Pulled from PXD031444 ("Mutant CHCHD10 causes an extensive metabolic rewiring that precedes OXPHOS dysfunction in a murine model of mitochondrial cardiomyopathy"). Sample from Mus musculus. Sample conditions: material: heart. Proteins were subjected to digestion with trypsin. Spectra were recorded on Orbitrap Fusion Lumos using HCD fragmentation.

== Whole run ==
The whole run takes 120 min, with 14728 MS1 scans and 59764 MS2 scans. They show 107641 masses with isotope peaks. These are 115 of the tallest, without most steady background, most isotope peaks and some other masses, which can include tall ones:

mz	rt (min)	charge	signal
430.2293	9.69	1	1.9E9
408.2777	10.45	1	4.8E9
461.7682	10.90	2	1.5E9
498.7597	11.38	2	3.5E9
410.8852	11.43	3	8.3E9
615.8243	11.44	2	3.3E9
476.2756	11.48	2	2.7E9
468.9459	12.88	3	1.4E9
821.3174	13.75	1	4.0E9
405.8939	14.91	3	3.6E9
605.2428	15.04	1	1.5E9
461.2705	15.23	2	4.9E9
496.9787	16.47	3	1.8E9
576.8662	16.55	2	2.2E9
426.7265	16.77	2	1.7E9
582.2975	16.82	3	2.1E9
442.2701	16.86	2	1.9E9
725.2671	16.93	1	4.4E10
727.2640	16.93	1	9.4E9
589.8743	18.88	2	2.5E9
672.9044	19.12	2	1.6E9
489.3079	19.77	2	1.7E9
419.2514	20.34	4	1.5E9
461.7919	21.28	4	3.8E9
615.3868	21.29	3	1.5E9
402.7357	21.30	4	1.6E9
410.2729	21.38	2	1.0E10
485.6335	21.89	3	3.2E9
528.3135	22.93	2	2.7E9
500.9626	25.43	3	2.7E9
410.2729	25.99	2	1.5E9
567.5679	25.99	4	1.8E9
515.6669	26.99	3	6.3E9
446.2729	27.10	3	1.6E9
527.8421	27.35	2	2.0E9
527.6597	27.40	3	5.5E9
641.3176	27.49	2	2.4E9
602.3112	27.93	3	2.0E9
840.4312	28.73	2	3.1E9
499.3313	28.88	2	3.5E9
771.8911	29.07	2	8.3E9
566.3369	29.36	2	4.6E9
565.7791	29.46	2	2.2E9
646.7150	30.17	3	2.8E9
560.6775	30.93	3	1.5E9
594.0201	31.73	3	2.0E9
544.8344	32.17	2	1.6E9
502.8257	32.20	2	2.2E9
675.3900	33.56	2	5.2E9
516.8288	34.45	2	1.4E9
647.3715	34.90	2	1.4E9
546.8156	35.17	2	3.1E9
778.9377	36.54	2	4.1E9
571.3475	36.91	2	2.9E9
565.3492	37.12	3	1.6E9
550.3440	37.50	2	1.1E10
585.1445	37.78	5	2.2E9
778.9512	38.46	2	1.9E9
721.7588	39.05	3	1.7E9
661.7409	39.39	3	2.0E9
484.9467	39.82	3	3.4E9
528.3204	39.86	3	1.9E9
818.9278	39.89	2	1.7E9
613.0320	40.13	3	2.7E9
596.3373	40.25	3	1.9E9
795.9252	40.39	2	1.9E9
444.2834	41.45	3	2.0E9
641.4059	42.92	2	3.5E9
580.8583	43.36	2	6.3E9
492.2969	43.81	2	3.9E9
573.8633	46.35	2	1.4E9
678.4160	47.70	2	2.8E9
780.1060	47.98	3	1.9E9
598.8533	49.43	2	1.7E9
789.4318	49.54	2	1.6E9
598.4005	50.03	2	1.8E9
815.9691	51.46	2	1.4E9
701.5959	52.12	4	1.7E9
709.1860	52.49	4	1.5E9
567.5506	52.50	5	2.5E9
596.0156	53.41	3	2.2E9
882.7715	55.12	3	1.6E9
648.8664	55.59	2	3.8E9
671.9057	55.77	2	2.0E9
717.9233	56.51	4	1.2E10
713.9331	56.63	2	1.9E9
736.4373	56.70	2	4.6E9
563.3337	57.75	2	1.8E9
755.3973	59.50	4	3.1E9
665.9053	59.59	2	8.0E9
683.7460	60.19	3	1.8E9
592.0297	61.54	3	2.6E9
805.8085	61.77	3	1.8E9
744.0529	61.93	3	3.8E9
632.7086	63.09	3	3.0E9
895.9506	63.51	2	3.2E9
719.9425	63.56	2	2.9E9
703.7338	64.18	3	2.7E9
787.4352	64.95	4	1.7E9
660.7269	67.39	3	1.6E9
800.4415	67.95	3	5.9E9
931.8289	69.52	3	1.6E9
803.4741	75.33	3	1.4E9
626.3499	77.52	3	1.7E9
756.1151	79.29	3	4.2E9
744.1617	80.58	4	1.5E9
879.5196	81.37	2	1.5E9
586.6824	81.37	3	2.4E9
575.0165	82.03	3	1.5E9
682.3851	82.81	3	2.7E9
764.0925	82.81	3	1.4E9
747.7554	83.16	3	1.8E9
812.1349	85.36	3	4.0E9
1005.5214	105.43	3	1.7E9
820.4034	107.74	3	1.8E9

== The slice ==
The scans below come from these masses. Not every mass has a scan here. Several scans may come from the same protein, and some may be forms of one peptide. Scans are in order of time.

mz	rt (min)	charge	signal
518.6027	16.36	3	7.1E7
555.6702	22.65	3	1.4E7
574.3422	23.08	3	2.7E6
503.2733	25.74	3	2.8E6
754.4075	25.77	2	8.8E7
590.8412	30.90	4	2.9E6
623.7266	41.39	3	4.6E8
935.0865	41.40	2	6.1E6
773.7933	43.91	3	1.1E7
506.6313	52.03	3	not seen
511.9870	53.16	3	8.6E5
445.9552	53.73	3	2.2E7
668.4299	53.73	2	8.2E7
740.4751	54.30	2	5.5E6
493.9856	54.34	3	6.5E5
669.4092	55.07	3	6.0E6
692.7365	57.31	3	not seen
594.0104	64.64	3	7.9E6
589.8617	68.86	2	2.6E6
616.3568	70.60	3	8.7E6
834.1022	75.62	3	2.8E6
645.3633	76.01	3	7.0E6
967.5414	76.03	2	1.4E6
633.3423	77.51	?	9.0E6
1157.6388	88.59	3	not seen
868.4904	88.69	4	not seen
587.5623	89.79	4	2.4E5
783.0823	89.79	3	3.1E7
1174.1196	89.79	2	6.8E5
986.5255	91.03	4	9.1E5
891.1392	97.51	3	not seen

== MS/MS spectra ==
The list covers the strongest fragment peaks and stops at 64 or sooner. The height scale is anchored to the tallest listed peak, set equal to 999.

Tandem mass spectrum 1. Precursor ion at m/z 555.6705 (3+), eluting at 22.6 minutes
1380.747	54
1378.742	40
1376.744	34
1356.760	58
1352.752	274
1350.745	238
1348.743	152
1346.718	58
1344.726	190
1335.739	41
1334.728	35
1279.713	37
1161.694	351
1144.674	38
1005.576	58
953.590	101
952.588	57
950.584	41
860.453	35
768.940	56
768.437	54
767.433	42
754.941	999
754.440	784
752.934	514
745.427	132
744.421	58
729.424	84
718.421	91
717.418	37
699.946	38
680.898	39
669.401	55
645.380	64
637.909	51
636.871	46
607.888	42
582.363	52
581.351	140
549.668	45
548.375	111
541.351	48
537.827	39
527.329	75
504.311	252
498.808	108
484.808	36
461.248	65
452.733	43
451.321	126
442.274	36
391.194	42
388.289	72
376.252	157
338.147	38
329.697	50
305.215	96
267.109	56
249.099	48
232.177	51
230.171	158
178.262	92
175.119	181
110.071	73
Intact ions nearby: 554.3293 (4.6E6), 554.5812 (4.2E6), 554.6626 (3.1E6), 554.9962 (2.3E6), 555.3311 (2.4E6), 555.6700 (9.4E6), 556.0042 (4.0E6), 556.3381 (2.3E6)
Annotated peaks: 175.119 y1; 391.194 y3; 1161.694 y8; 581.351 y8 2+; 645.380 y9 2+; 376.252 b1; 504.311 b2; 729.424 b5; 637.909 b7 2+; 1144.674 y8-NH3; 636.871 y9-NH3 2+; 549.668 prec-H2O 3+; 305.215 intact tag
Leading candidate: [TMTpro]-AQPGALK[TMTpro]SER, probability 99%
From: Medium-chain acyl-CoA ligase ACSF2, mitochondrial (Acsf2, Q8VCW8)

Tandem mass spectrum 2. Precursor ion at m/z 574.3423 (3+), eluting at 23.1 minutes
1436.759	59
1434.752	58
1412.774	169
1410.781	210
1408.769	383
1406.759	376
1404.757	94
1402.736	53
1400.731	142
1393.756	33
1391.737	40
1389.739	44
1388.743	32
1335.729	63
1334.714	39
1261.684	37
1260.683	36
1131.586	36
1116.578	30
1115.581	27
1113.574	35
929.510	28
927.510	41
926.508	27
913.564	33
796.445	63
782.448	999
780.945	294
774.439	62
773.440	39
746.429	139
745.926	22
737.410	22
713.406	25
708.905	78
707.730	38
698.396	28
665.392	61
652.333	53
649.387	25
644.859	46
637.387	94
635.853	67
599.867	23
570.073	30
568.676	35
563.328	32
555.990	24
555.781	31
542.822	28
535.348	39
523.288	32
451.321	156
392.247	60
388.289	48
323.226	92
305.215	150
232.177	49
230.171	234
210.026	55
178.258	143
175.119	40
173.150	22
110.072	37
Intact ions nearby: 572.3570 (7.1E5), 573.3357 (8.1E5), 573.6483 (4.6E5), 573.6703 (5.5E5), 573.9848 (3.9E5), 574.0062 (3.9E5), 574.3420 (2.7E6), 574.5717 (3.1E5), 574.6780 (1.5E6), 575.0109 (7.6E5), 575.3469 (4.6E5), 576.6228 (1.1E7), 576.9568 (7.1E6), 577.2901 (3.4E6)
Annotated peaks: 451.321 y1; 637.387 y3; 535.348 y4 2+; 599.867 y5 2+; 665.392 y6 2+; 392.247 b1; 523.288 b2; 652.333 b3; 542.822 b4 2+; 635.853 b6 2+; 305.215 intact tag
Leading candidate: [TMTpro]-SMEK[TMTpro]GEK[TMTpro], probability 90%
From: Uncharacterized protein C1orf198 homolog (Q8C3W1)

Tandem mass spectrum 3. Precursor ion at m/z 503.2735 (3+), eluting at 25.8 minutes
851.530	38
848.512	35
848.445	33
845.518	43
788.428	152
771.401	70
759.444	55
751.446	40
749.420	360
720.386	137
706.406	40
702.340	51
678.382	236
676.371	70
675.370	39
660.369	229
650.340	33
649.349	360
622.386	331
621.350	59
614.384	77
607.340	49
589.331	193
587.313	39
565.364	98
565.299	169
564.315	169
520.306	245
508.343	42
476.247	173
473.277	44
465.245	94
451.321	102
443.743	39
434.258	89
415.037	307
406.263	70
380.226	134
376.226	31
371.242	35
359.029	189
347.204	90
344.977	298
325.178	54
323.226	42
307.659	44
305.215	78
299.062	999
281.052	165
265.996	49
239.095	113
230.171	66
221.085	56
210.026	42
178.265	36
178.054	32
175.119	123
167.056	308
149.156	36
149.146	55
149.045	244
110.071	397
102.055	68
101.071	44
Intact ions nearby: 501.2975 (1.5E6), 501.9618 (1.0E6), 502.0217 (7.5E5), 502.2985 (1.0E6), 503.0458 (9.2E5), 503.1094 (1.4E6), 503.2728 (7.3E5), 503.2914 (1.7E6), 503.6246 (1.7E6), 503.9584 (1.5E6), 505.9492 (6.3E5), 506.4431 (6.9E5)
Annotated peaks: 175.119 y1; 347.204 y3; 476.247 y4; 589.331 y5; 660.369 y6; 788.428 y7; 406.263 b1; 520.306 b2; 649.349 b3; 720.386 b4; 848.445 b5; 771.401 y7-NH3; 621.350 a3; 101.071 immonium Q; 102.055 immonium E; 305.215 intact tag
Leading candidate: [TMTpro]-TNEAQAIETAR, probability 99%
From: Ubiquitin-conjugating enzyme E2 N (Ube2n, P61089)
Likely interfering peptide: [TMTpro]-EMLAHGGGK[TMTpro], charge 3, m/z 503.29; its peaks: 451.321 y1; 508.343 y2; 565.299 b2; 565.364 y3; 622.386 y4; 678.382 b3; 749.420 b4; 759.444 y5

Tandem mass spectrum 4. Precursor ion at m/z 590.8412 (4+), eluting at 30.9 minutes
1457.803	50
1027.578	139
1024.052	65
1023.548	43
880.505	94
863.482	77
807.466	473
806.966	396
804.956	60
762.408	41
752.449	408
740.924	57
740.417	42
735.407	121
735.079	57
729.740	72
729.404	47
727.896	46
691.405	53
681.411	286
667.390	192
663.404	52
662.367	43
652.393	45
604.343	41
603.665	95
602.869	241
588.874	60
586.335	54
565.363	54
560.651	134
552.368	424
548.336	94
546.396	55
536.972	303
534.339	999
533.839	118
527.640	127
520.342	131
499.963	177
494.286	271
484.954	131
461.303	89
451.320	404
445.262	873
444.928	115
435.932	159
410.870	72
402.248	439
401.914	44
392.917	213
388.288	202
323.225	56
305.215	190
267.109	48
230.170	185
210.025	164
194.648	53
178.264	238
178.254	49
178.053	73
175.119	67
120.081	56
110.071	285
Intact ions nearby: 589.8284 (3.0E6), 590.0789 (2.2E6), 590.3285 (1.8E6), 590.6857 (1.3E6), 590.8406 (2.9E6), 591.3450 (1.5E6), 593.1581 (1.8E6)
Annotated peaks: 451.320 y1; 552.368 y2; 681.411 y3; 752.449 y4; 880.505 y5; 1027.578 y6; 548.336 b3; 534.339 b5 2+; 602.869 b6 2+; 402.248 b6 3+; 667.390 b7 2+; 445.262 b7 3+; 740.924 b8 2+; 494.286 b8 3+; 804.956 b9 2+; 536.972 b9 3+; 560.651 b10 3+; 603.665 b11 3+; 663.404 y3-H2O; 520.342 a3; 586.335 prec-H2O 4+; 267.109 internal-HE; 110.071 immonium H; 120.081 immonium F; 305.215 intact tag
Leading candidate: [TMTpro]-GSVSK[TMTpro]HEFQAETK[TMTpro], probability 99%
From: Heat shock protein 75 kDa, mitochondrial (Trap1, Q9CQN1)

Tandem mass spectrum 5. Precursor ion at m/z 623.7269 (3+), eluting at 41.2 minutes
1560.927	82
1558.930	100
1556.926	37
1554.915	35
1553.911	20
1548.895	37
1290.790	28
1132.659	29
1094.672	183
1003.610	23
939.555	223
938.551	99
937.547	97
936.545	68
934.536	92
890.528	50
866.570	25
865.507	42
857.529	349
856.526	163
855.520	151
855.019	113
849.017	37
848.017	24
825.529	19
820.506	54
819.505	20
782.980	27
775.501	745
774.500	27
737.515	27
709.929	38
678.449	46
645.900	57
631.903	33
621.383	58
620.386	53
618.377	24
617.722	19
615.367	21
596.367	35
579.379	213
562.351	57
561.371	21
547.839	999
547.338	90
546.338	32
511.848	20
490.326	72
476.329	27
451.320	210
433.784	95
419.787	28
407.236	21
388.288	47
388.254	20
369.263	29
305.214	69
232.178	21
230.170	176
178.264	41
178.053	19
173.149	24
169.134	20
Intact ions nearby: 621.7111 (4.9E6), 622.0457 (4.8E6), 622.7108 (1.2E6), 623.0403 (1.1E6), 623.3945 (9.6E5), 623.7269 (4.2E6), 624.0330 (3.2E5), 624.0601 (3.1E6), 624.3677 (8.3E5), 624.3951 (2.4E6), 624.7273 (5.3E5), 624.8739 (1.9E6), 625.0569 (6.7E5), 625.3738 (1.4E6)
Annotated peaks: 451.320 y1; 775.501 y4; 388.254 y4 2+; 890.528 y5; 1003.610 y6; 433.784 b2 2+; 490.326 b3 2+; 1094.672 b4; 547.839 b4 2+; 709.929 b7 2+; 617.722 prec-H2O 3+; 305.214 intact tag
Leading candidate: [TMTpro]-EK[TMTpro]LDNLPK[TMTpro], probability 50%; or [TMTpro]-K[TMTpro]ELDNLPK[TMTpro], probability 35%; or something unlisted, probability 15%
The order of two neighbouring residues is in doubt.
From: Ankyrin repeat and EF-hand domain-containing protein 1 (Ankef1, Q9D2J7), if the peptide is right

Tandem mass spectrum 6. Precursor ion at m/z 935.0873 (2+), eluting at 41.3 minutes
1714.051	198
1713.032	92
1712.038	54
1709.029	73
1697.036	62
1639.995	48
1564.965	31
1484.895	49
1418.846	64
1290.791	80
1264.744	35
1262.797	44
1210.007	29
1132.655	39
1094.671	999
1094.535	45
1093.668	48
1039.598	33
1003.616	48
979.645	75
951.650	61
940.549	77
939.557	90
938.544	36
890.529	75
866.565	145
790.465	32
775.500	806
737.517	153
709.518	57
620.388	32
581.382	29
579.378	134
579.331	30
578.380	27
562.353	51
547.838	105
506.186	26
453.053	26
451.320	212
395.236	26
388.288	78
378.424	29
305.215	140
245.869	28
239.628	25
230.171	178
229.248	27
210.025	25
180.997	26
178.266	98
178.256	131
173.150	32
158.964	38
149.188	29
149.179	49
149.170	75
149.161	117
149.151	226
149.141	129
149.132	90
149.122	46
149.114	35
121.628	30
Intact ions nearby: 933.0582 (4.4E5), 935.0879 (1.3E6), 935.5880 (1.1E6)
Annotated peaks: 451.320 y1; 775.500 y4; 890.529 y5; 1003.616 y6; 866.565 b2; 979.645 b3; 1094.671 b4; 547.838 b4 2+; 1418.846 b7; 951.650 a3; 305.215 intact tag
Leading candidate: [TMTpro]-EK[TMTpro]LDNLPK[TMTpro], probability 50%; or [TMTpro]-K[TMTpro]ELDNLPK[TMTpro], probability 25%; or something unlisted, probability 25%
The order of two neighbouring residues is in doubt.
From: Ankyrin repeat and EF-hand domain-containing protein 1 (Ankef1, Q9D2J7), if the peptide is right

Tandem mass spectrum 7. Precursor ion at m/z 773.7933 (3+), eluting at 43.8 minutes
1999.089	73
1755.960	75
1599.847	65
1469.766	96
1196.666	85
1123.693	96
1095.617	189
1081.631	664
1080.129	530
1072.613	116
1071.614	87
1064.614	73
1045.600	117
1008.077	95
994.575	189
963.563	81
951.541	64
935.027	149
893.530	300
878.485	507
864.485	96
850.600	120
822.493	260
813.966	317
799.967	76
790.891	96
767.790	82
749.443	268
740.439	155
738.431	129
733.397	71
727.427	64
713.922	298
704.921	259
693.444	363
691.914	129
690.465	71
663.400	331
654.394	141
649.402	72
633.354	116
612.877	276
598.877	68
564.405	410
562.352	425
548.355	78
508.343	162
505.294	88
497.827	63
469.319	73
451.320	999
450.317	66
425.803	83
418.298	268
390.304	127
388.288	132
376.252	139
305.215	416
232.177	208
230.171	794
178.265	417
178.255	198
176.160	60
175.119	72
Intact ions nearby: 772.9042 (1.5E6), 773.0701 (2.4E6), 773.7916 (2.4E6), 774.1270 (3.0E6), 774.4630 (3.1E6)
Annotated peaks: 451.320 y1; 564.405 y2; 693.444 y3; 822.493 y4; 893.530 y5; 994.575 y6; 1095.617 y7; 1196.666 y8; 1469.766 y11; 951.541 y12 2+; 418.298 b1; 850.600 b2; 425.803 b2 2+; 469.319 b3 2+; 497.827 b4 2+; 1123.693 b5; 562.352 b5 2+; 612.877 b6 2+; 663.400 b7 2+; 713.922 b8 2+; 749.443 b9 2+; 813.966 b10 2+; 1755.960 b11; 878.485 b11 2+; 935.027 b12 2+; 654.394 b7-H2O 2+; 704.921 b8-H2O 2+; 740.439 b9-H2O 2+; 390.304 a1; 767.790 prec-H2O 3+; 305.215 intact tag
Leading candidate: [TMTpro]-LK[TMTpro]SGETTTAEEIK[TMTpro], probability 99%
From: Medium-chain acyl-CoA ligase ACSF2, mitochondrial (Acsf2, Q8VCW8)

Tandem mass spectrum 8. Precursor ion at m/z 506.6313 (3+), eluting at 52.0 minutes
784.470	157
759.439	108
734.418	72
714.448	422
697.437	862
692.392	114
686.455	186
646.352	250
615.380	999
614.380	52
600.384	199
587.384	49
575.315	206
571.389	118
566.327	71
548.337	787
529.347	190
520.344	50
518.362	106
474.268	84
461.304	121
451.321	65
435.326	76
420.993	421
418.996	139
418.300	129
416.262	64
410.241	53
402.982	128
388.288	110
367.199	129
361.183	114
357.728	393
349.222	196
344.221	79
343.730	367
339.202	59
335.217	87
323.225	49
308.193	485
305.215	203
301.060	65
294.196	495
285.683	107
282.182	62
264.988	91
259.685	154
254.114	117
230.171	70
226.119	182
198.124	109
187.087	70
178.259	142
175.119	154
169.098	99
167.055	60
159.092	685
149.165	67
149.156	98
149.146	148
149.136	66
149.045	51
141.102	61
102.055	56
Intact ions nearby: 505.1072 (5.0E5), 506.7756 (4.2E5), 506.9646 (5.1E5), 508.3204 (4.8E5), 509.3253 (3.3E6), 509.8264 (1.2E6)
Annotated peaks: 175.119 y1; 416.262 y3; 529.347 y4; 600.384 y5; 697.437 y6; 349.222 y6 2+; 784.470 y7; 548.337 b2; 734.418 b3; 520.344 a2; 759.439 prec 2+; 282.182 internal-PAL; 410.241 internal-PALQ; 159.092 immonium W; 305.215 intact tag
Leading candidate: DK[TMTpro]WSPALQIR, probability 99%
From: Ubiquitin-conjugating enzyme E2 N (Ube2n, P61089)

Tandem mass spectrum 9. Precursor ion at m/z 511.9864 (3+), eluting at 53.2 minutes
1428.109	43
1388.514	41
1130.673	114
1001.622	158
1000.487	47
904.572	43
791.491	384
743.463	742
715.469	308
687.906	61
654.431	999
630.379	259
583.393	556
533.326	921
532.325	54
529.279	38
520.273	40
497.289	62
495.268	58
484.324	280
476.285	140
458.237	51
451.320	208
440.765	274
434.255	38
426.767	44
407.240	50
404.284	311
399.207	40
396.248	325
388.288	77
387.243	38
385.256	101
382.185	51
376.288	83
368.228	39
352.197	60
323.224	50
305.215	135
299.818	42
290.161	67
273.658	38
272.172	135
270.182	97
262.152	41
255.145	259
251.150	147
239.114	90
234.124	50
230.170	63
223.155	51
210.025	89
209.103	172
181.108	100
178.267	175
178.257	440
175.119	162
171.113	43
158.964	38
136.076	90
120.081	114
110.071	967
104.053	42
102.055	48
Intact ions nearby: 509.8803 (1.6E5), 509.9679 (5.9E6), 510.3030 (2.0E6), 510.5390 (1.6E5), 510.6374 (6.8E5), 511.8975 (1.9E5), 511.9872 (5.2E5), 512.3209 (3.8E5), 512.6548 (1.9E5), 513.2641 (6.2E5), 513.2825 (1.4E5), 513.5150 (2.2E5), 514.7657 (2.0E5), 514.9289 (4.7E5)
Annotated peaks: 175.119 y1; 272.172 y2; 385.256 y3; 484.324 y4; 583.393 y5; 654.431 y6; 791.491 y7; 396.248 y7 2+; 904.572 y8; 1001.622 y9; 1130.673 y10; 404.284 b1; 533.326 b2; 630.379 b3; 743.463 b4; 440.765 b5 2+; 476.285 b6 2+; 255.145 y2-NH3; 368.228 y3-NH3; 376.288 a1; 715.469 a4; 171.113 internal-AV; 181.108 internal-HA-CO; 209.103 internal-HA; 223.155 internal-IH-CO; 251.150 internal-IH; 270.182 internal-AVV; 407.240 internal-HAVV; 102.055 immonium E; 110.071 immonium H; 305.215 intact tag
Leading candidate: [TMTpro]-VEPIHAVVLPR, probability 99%
From: Zinc finger CCCH-type with G patch domain-containing protein (Zgpat, Q8VDM1)

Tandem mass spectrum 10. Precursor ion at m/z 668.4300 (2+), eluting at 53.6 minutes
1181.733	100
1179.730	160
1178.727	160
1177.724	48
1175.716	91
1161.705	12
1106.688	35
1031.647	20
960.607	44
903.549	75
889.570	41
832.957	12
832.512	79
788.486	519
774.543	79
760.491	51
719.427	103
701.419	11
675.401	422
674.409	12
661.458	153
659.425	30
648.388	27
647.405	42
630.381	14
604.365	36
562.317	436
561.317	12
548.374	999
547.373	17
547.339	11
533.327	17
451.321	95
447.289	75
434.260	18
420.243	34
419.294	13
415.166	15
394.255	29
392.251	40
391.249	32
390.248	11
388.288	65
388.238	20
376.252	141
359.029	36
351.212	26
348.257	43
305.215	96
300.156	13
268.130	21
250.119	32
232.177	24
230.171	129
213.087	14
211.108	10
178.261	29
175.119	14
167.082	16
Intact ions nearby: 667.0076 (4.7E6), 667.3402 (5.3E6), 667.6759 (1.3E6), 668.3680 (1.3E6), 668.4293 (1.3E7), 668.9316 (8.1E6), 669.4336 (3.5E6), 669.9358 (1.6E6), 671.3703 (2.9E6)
Annotated peaks: 451.321 y1; 548.374 y2; 661.458 y3; 774.543 y4; 889.570 y5; 960.607 y6; 376.252 b1; 447.289 b2; 562.317 b3; 675.401 b4; 788.486 b5; 348.257 a1; 419.294 a2; 647.405 a4; 760.491 a5; 659.425 prec-H2O 2+; 300.156 internal-ADI; 305.215 intact tag
Leading candidate: [TMTpro]-AADILPK[TMTpro], probability 90%
From: Heat shock protein 75 kDa, mitochondrial (Trap1, Q9CQN1)

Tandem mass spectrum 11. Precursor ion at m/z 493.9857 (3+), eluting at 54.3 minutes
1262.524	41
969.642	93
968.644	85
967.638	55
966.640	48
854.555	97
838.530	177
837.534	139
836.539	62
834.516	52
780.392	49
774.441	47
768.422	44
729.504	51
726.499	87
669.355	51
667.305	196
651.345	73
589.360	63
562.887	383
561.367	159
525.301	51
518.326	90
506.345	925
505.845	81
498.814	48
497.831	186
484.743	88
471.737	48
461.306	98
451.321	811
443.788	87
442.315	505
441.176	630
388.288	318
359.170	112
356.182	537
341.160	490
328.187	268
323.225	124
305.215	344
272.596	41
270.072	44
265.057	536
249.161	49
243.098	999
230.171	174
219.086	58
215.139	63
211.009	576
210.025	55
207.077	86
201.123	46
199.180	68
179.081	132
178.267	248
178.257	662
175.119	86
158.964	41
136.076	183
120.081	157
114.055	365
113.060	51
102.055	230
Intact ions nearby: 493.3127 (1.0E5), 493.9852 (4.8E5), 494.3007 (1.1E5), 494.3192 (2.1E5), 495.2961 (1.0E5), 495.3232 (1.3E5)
Annotated peaks: 451.321 y1; 442.315 y2 2+; 506.345 y3 2+; 562.887 y4 2+; 114.055 b1; 243.098 b2; 356.182 b3; 497.831 y3-NH3 2+; 328.187 a3; 102.055 immonium E; 305.215 intact tag
Leading candidate: [Acetyl]-AEILQK[TMTpro]K[TMTpro], probability 85%; or [Acetyl]-AELIQK[TMTpro]K[TMTpro], probability 10%
The sequence fits with Ile and with Leu.
From: Zinc finger CCCH-type with G patch domain-containing protein (Zgpat, Q8VDM1) (or a close relative)

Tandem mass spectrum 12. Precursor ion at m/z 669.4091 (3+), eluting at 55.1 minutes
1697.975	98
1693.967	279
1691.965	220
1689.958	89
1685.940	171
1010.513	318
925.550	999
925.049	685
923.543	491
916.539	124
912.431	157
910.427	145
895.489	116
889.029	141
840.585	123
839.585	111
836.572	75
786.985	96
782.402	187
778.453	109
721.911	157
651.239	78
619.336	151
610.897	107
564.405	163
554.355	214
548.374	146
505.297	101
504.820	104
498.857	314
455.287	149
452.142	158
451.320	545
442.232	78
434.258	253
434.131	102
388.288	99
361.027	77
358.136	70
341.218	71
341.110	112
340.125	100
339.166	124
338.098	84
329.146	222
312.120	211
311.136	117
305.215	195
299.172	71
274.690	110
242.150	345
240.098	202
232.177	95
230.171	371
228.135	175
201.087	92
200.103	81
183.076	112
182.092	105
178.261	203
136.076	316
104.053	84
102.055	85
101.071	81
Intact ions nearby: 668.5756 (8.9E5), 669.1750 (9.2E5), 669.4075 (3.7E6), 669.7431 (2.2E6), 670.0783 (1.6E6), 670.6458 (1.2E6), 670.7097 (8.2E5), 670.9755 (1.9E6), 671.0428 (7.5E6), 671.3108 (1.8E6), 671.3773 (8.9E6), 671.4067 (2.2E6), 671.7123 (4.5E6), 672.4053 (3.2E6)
Annotated peaks: 451.320 y1; 564.405 y2; 498.857 y3 2+; 786.985 y8 2+; 434.258 b1; 505.297 b2; 619.336 b3; 782.402 b4; 895.489 b5; 1010.513 b6; 721.911 b7 2+; 778.453 b8 2+; 102.055 immonium E; 136.076 immonium Y; 305.215 intact tag
Leading candidate: [TMTpro]-EANYIDK[TMTpro]IK[TMTpro], probability 99%
From: Quinone oxidoreductase (Cryz, P47199)

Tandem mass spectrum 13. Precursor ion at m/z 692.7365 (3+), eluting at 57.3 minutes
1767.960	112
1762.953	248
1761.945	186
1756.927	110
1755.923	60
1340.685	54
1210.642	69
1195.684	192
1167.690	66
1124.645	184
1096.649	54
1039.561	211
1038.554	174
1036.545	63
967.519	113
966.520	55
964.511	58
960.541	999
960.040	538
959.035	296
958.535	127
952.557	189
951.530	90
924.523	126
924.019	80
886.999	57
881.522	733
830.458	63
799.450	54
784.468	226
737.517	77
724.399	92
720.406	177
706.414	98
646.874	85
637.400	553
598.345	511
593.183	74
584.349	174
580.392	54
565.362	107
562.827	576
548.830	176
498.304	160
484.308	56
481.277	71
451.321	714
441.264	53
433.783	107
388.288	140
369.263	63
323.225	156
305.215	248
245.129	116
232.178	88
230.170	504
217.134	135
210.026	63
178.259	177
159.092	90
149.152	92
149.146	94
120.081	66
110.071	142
Annotated peaks: 451.321 y1; 637.400 y2; 784.468 y3; 881.522 y4; 441.264 y4 2+; 952.557 y5; 1210.642 y7; 737.517 b1; 369.263 b1 2+; 433.783 b2 2+; 498.304 b3 2+; 1124.645 b4; 562.827 b4 2+; 1195.684 b5; 598.345 b5 2+; 646.874 b6 2+; 720.406 b7 2+; 1096.649 a4; 1167.690 a5; 217.134 internal-PF-CO; 245.129 internal-PF; 120.081 immonium F; 159.092 immonium W; 305.215 intact tag
Leading candidate: [TMTpro]-K[TMTpro]EEEAPFWK[TMTpro], probability 99%
From: Uncharacterized protein C1orf198 homolog (Q8C3W1)

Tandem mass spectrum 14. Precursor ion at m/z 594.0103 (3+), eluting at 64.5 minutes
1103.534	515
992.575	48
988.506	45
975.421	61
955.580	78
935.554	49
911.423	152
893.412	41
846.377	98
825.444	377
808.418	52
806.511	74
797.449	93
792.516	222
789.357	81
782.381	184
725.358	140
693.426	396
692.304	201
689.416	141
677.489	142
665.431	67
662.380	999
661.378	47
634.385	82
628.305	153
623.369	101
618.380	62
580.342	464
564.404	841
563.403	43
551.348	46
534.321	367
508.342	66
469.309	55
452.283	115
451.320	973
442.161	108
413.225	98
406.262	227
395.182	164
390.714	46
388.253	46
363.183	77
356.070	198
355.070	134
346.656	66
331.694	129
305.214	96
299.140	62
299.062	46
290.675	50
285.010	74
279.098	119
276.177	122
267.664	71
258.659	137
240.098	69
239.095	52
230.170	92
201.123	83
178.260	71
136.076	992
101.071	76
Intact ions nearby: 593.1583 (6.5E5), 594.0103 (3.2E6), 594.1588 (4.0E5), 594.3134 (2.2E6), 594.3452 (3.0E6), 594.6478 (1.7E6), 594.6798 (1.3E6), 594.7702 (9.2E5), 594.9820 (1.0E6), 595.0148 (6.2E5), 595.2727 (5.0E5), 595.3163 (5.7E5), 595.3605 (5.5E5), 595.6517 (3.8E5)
Annotated peaks: 451.320 y1; 564.404 y2; 677.489 y3; 792.516 y4; 955.580 y5; 406.262 b1; 534.321 b2; 662.380 b3; 825.444 b4; 988.506 b5; 1103.534 b6; 388.253 y4-NH3 2+; 808.418 b4-NH3; 634.385 a3; 797.449 a4; 279.098 internal-YD; 442.161 internal-YYD; 101.071 immonium Q; 136.076 immonium Y; 305.214 intact tag
Leading candidate: [TMTpro]-TQQYYDILK[TMTpro], probability 99%
From: Medium-chain acyl-CoA ligase ACSF2, mitochondrial (Acsf2, Q8VCW8)

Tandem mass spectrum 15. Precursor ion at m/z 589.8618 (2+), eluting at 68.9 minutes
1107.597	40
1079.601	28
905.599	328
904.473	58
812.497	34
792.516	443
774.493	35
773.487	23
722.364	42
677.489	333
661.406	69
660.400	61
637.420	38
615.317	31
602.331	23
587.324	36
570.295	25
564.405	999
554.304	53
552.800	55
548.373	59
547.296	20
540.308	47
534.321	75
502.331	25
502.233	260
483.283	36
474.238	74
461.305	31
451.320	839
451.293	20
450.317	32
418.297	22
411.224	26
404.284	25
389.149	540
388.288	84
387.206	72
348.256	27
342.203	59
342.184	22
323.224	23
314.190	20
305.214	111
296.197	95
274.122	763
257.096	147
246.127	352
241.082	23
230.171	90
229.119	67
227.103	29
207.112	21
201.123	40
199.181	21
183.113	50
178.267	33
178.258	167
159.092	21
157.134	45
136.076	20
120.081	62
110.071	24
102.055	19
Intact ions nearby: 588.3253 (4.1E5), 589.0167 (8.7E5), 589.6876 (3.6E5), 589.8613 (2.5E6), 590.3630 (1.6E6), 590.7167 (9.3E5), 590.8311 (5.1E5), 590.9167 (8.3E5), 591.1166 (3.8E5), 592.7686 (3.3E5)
Annotated peaks: 451.320 y1; 564.405 y2; 677.489 y3; 792.516 y4; 905.599 y5; 274.122 b2; 387.206 b3; 502.233 b4; 615.317 b5; 246.127 a2; 474.238 a4; 587.324 a5; 201.123 internal-LD-CO; 229.119 internal-LD; 342.203 internal-LDI; 389.149 internal-C[Carbamidomethyl]LD; 305.214 intact tag
Leading candidate: IC[Carbamidomethyl]LDILK[TMTpro], probability 95%
From: Ubiquitin-conjugating enzyme E2 N (Ube2n, P61089) (or a close relative)

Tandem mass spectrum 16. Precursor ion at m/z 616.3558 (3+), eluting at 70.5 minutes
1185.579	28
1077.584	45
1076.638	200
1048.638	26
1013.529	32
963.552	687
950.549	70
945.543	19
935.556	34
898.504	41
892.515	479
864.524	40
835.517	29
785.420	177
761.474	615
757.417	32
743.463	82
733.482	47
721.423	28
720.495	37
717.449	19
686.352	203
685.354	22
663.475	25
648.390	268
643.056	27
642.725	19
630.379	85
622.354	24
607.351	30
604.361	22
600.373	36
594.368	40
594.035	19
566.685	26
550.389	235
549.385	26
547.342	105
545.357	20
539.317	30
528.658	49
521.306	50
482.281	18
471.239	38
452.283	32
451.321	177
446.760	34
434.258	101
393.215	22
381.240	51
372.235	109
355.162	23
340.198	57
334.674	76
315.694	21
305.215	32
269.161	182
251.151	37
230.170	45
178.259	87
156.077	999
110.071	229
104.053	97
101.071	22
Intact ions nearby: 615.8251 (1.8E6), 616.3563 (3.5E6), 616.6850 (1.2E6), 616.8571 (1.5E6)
Annotated peaks: 451.321 y1; 550.389 y2; 663.475 y3; 720.495 y4; 452.283 b1; 539.317 b2; 686.352 b3; 785.420 b4; 898.504 b5; 1013.529 b6; 521.306 b2-H2O; 622.354 b3-CH4SO; 721.423 b4-CH4SO; 104.053 immonium M; 305.215 intact tag
Leading candidate: [TMTpro]-FSM[Oxidation]VIDNGIVK[TMTpro], probability 90%
From: Peroxiredoxin-5, mitochondrial (Prdx5, P99029)

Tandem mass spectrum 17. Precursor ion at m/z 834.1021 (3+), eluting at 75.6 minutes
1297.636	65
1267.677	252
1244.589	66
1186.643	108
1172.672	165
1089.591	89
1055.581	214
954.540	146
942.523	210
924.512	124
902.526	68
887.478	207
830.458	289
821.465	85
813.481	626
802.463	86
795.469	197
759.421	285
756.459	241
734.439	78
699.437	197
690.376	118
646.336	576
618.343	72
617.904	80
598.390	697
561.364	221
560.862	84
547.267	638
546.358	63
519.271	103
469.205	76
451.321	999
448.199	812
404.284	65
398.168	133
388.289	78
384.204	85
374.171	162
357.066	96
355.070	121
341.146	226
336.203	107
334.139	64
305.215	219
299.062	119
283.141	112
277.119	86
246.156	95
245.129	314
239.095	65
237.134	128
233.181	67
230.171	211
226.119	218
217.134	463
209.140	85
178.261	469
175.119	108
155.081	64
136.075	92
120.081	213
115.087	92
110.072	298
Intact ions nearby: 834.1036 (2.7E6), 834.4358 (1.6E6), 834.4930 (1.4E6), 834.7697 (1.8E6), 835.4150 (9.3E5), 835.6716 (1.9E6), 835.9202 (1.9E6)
Annotated peaks: 451.321 y1; 598.390 y2; 699.437 y3; 756.459 y4; 813.481 y5; 942.523 y6; 1089.591 y7; 1186.643 y8; 448.199 b3; 547.267 b4; 646.336 b5; 759.421 b6; 830.458 b7; 887.478 b8; 795.469 y5-H2O; 924.512 y6-H2O; 283.141 a2; 519.271 a4; 618.343 a5; 802.463 a7; 155.081 internal-GP; 209.140 internal-HV-CO; 217.134 internal-PF-CO; 226.119 internal-PQ; 237.134 internal-HV; 245.129 internal-PF; 277.119 internal-FE; 334.139 internal-FEG; 336.203 internal-HVV; 341.146 internal-PQD; 374.171 internal-PFE; 384.204 internal-FHV; 398.168 internal-GPQD; 110.072 immonium H; 120.081 immonium F; 136.075 immonium Y; 305.215 intact tag
Leading candidate: YFHVVIAGPQDSPFEGGTFK[TMTpro], probability 99%
From: Ubiquitin-conjugating enzyme E2 N (Ube2n, P61089)

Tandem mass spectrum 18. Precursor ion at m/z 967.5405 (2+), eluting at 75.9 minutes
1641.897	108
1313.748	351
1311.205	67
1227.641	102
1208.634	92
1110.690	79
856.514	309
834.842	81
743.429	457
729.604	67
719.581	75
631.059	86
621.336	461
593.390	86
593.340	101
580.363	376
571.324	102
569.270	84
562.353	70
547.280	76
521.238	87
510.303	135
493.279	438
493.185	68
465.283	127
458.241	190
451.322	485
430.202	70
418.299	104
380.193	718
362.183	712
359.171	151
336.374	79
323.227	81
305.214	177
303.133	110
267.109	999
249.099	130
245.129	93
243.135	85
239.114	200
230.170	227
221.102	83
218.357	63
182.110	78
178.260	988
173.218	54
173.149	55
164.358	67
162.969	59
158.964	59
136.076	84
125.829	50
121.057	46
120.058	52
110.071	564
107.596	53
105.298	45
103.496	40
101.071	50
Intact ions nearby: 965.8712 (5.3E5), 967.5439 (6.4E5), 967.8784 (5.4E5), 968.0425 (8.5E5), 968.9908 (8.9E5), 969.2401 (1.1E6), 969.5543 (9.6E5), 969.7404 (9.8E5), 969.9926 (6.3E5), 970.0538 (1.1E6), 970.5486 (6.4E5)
Annotated peaks: 451.322 y1; 580.363 y2; 743.429 y3; 856.514 y4; 1313.748 y8; 267.109 b2; 380.193 b3; 493.279 b4; 621.336 b5; 562.353 y2-H2O; 249.099 b2-H2O; 362.183 b3-H2O; 239.114 a2; 465.283 a4; 593.340 a5; 243.135 internal-EL; 245.129 internal-PF; 359.171 internal-PFN; 458.241 internal-PFNV; 571.324 internal-PFNVL; 101.071 immonium Q; 110.071 immonium H; 136.076 immonium Y; 305.214 intact tag
Leading candidate: HELLQPFNVLYEK[TMTpro], probability 99%
From: Proliferation-associated protein 2G4 (Pa2g4, P50580)

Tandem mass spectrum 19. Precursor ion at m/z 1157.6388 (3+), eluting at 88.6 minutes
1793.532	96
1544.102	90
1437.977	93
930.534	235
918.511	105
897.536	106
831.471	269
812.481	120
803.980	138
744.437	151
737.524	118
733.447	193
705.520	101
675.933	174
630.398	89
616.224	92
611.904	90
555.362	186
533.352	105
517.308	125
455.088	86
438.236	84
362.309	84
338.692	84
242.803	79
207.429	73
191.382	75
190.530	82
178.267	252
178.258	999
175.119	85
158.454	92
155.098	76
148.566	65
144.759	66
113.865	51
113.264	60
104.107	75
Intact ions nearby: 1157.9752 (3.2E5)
Annotated peaks: 175.119 y1; 517.308 y5; 630.398 y6; 744.437 y7; 831.471 y8; 930.534 y9; 737.524 b1; 555.362 b5 2+; 611.904 b6 2+; 675.933 b7 2+; 733.447 b8 2+; 812.481 b10 2+; 897.536 b12 2+
Leading candidate: [TMTpro]-K[TMTpro]GTITIQDTGIGM[Oxidation]TQEELVSNLGTIAR, probability 99%
From: Heat shock protein 75 kDa, mitochondrial (Trap1, Q9CQN1)

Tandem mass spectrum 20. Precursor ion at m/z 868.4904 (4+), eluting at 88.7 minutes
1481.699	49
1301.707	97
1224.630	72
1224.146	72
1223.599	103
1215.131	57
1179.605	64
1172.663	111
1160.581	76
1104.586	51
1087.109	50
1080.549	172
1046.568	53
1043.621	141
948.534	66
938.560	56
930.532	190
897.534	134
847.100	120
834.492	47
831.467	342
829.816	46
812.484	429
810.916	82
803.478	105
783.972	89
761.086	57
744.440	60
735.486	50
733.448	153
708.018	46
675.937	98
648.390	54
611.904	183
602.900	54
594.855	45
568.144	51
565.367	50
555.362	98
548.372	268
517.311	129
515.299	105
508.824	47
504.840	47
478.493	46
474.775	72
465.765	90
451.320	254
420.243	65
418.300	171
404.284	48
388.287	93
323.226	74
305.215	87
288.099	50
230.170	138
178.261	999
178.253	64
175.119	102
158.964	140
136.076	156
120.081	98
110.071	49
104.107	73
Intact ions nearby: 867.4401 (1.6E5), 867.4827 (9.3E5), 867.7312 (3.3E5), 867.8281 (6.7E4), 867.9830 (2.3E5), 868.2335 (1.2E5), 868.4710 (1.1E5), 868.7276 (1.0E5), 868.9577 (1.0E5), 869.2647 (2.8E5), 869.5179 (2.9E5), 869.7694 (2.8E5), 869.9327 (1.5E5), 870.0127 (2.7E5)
Same neutral mass as scan 19, at another charge and at about the same time. Recurring here: that scan's b8 2+, b10 2+, b12 2+, y1, y5, y7, y8 and y9.
Annotated peaks: 175.119 y1; 517.311 y5; 744.440 y7; 831.467 y8; 930.532 y9; 1043.621 y10; 1172.663 y11; 1301.707 y12; 504.840 b4 2+; 555.362 b5 2+; 611.904 b6 2+; 675.937 b7 2+; 733.448 b8 2+; 783.972 b9 2+; 812.484 b10 2+; 897.534 b12 2+; 602.900 b6-H2O 2+; 803.478 b10-H2O 2+; 305.215 intact tag
Leading candidate: [TMTpro]-K[TMTpro]GTITIQDTGIGM[Oxidation]TQEELVSNLGTIAR, probability 90%
From: Heat shock protein 75 kDa, mitochondrial (Trap1, Q9CQN1)

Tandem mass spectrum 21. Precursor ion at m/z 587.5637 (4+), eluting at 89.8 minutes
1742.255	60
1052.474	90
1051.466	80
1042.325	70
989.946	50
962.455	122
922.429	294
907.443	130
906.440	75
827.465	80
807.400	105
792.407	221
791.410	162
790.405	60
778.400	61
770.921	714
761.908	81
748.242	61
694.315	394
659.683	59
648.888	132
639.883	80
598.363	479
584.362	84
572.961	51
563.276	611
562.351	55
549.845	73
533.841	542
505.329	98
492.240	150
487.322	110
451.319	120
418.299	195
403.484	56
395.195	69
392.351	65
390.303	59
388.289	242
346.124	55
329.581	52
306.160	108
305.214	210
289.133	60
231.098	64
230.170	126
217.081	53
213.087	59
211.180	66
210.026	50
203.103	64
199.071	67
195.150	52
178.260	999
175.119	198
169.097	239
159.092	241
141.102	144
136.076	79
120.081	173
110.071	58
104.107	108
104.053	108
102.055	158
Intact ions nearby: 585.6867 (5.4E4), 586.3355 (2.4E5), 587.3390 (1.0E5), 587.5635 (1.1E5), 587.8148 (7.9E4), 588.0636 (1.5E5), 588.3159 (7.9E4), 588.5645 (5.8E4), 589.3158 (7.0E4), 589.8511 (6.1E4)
Annotated peaks: 175.119 y1; 306.160 y2; 492.240 y3; 563.276 y4; 694.315 y5; 807.400 y6; 922.429 y7; 1051.466 y8; 418.299 b1; 505.329 b2; 533.841 b4 2+; 598.363 b5 2+; 648.888 b6 2+; 770.921 b8 2+; 827.465 b9 2+; 289.133 y2-NH3; 487.322 b2-H2O; 639.883 b6-H2O 2+; 390.303 a1; 199.071 internal-SE-H2O; 203.103 internal-ET-CO; 213.087 internal-ET-H2O; 217.081 internal-SE; 231.098 internal-ET; 346.124 internal-TED; 562.351 internal-EK[TMTpro]; 102.055 immonium E; 104.053 immonium M; 159.092 immonium W; 305.214 intact tag; 1052.474 y8 isotope
Leading candidate: [TMTpro]-LSEK[TMTpro]ETEDLMAWMR, probability 99%
From: Heat shock protein 75 kDa, mitochondrial (Trap1, Q9CQN1)

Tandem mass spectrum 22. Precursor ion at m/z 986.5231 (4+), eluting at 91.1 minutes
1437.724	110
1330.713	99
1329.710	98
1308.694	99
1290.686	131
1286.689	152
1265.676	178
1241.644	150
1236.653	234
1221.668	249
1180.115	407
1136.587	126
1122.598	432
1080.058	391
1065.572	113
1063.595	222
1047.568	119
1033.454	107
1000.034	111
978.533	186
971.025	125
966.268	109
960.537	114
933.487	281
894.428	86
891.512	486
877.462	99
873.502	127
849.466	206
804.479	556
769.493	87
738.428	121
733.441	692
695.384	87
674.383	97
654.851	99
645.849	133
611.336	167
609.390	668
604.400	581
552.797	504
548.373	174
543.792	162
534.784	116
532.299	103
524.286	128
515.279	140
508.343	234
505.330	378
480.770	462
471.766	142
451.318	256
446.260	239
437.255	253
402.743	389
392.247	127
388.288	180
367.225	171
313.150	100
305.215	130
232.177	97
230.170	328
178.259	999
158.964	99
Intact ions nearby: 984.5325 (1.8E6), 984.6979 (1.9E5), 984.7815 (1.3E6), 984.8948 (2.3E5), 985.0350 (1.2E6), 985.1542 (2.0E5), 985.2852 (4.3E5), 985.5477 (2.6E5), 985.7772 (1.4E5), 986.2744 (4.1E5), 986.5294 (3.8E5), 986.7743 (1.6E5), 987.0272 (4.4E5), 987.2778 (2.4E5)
Annotated peaks: 451.318 y1; 508.343 y2; 609.390 y3; 738.428 y4; 392.247 b1; 505.330 b2; 604.400 b3; 733.441 b4; 804.479 b5; 891.512 b6; 978.533 b7; 1065.572 b8; 1122.598 b9; 1221.668 b10; 1308.694 b11; 849.466 y5-H2O; 1063.595 y7-CH4SO; 1265.676 y9-CH4SO; 1437.724 y11-CH4SO; 873.502 b6-H2O; 960.537 b7-H2O; 1047.568 b8-H2O; 1290.686 b11-H2O; 305.215 intact tag
Leading candidate: [TMTpro]-SLVEASSSGVSVLSLC[Carbamidomethyl]EK[TMTpro]GDAMIM[Oxidation]EETGK[TMTpro], probability 65%; or [TMTpro]-SLVEASSSGVSVLSLC[Carbamidomethyl]EK[TMTpro]GDAM[Oxidation]IMEETGK[TMTpro], probability 30%
The site of the modification is ambiguous.
From: Proliferation-associated protein 2G4 (Pa2g4, P50580)

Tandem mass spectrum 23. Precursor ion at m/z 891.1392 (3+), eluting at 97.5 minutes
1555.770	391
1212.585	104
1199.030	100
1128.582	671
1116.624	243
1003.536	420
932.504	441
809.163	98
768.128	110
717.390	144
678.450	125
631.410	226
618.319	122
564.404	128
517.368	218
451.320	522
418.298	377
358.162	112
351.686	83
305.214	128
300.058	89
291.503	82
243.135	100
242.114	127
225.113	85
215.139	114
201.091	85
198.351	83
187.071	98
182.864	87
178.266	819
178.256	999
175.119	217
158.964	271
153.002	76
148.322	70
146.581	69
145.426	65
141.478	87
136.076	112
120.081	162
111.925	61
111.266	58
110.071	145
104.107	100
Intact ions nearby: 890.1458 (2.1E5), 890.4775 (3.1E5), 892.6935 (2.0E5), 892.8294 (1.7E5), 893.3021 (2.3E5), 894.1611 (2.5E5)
Annotated peaks: 175.119 y1; 618.319 y5; 717.390 y6; 1128.582 y9; 1555.770 y13; 418.298 b1; 517.368 b2; 631.410 b3; 932.504 b6; 1003.536 b7; 1116.624 b8; 201.091 y3-NH3 2+; 242.114 internal-PGS; 305.214 intact tag
Leading candidate: [TMTpro]-IVNGEDAIPGSWPWQVSLQDR, probability 90%
From: Chymotrypsinogen B (Ctrb1, Q9CR35)

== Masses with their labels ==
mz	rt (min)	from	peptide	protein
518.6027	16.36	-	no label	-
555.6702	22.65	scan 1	[TMTpro]-AQPGALK[TMTpro]SER	Acsf2
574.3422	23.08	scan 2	[TMTpro]-SMEK[TMTpro]GEK[TMTpro]	Uncharacterized protein C1orf198 homolog (Q8C3W1)
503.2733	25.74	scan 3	[TMTpro]-TNEAQAIETAR	Ube2n
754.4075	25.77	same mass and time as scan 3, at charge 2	[TMTpro]-TNEAQAIETAR	Ube2n
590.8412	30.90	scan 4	[TMTpro]-GSVSK[TMTpro]HEFQAETK[TMTpro]	Trap1
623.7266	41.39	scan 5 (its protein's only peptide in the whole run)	[TMTpro]-EK[TMTpro]LDNLPK[TMTpro] (uncertain)	Ankef1, if the peptide is right (rests on one peptide)
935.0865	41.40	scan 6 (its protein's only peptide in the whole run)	[TMTpro]-EK[TMTpro]LDNLPK[TMTpro] (uncertain)	Ankef1, if the peptide is right (rests on one peptide)
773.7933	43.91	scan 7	[TMTpro]-LK[TMTpro]SGETTTAEEIK[TMTpro]	Acsf2
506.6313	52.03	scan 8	DK[TMTpro]WSPALQIR	Ube2n
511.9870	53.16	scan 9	[TMTpro]-VEPIHAVVLPR	Zgpat
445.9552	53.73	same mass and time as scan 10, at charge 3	[TMTpro]-AADILPK[TMTpro]	Trap1
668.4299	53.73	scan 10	[TMTpro]-AADILPK[TMTpro]	Trap1
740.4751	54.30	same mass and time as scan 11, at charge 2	[Acetyl]-AEILQK[TMTpro]K[TMTpro]	Zgpat (or a close relative)
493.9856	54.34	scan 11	[Acetyl]-AEILQK[TMTpro]K[TMTpro]	Zgpat (or a close relative)
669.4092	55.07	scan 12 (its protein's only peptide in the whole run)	[TMTpro]-EANYIDK[TMTpro]IK[TMTpro]	Cryz (rests on one peptide)
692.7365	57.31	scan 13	[TMTpro]-K[TMTpro]EEEAPFWK[TMTpro]	Uncharacterized protein C1orf198 homolog (Q8C3W1)
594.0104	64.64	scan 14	[TMTpro]-TQQYYDILK[TMTpro]	Acsf2
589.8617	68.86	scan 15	IC[Carbamidomethyl]LDILK[TMTpro]	Ube2n (or a close relative)
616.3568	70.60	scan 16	[TMTpro]-FSM[Oxidation]VIDNGIVK[TMTpro]	Prdx5
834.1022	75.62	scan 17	YFHVVIAGPQDSPFEGGTFK[TMTpro]	Ube2n
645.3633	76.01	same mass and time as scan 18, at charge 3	HELLQPFNVLYEK[TMTpro]	Pa2g4
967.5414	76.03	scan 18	HELLQPFNVLYEK[TMTpro]	Pa2g4
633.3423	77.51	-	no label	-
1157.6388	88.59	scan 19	[TMTpro]-K[TMTpro]GTITIQDTGIGM[Oxidation]TQEELVSNLGTIAR	Trap1
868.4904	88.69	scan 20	[TMTpro]-K[TMTpro]GTITIQDTGIGM[Oxidation]TQEELVSNLGTIAR	Trap1
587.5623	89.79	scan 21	[TMTpro]-LSEK[TMTpro]ETEDLMAWMR	Trap1
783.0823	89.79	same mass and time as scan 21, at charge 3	[TMTpro]-LSEK[TMTpro]ETEDLMAWMR	Trap1
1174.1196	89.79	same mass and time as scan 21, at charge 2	[TMTpro]-LSEK[TMTpro]ETEDLMAWMR	Trap1
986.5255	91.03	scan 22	[TMTpro]-SLVEASSSGVSVLSLC[Carbamidomethyl]EK[TMTpro]GDAMIM[Oxidation]EETGK[TMTpro] (site uncertain)	Pa2g4
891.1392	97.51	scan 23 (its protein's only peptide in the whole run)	[TMTpro]-IVNGEDAIPGSWPWQVSLQDR	Ctrb1 (rests on one peptide)

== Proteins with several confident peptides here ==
- Scans 1, 7 and 14: 3 peptides of Medium-chain acyl-CoA ligase ACSF2, mitochondrial (Acsf2, Q8VCW8). These scans cover residues 183-191, 200-209 and 558-570 of its 615 residues.
- Scans 2 and 13: 2 peptides of Uncharacterized protein C1orf198 homolog (Q8C3W1). These scans cover residues 185-193 and 217-223 of its 322 residues.
- Scans 3, 8, 15 and 17: 4 peptides of Ubiquitin-conjugating enzyme E2 N (Ube2n, P61089). These scans cover residues 34-53, 86-102 and 131-141 of its 152 residues. 1 of the peptides could also come from a close relative.
- Scans 4, 10, 19, 20 and 21: 4 peptides of Heat shock protein 75 kDa, mitochondrial (Trap1, Q9CQN1). These scans cover residues 85-97, 153-179, 378-384 and 576-589 of its 706 residues.
- Scans 9 and 11: 2 peptides of Zinc finger CCCH-type with G patch domain-containing protein (Zgpat, Q8VDM1). These scans cover residues 340-350 and 358-364 of its 511 residues. 1 of the peptides could also come from a close relative.
- Scans 18 and 22: 2 peptides of Proliferation-associated protein 2G4 (Pa2g4, P50580). These scans cover residues 34-62 and 299-311 of its 394 residues.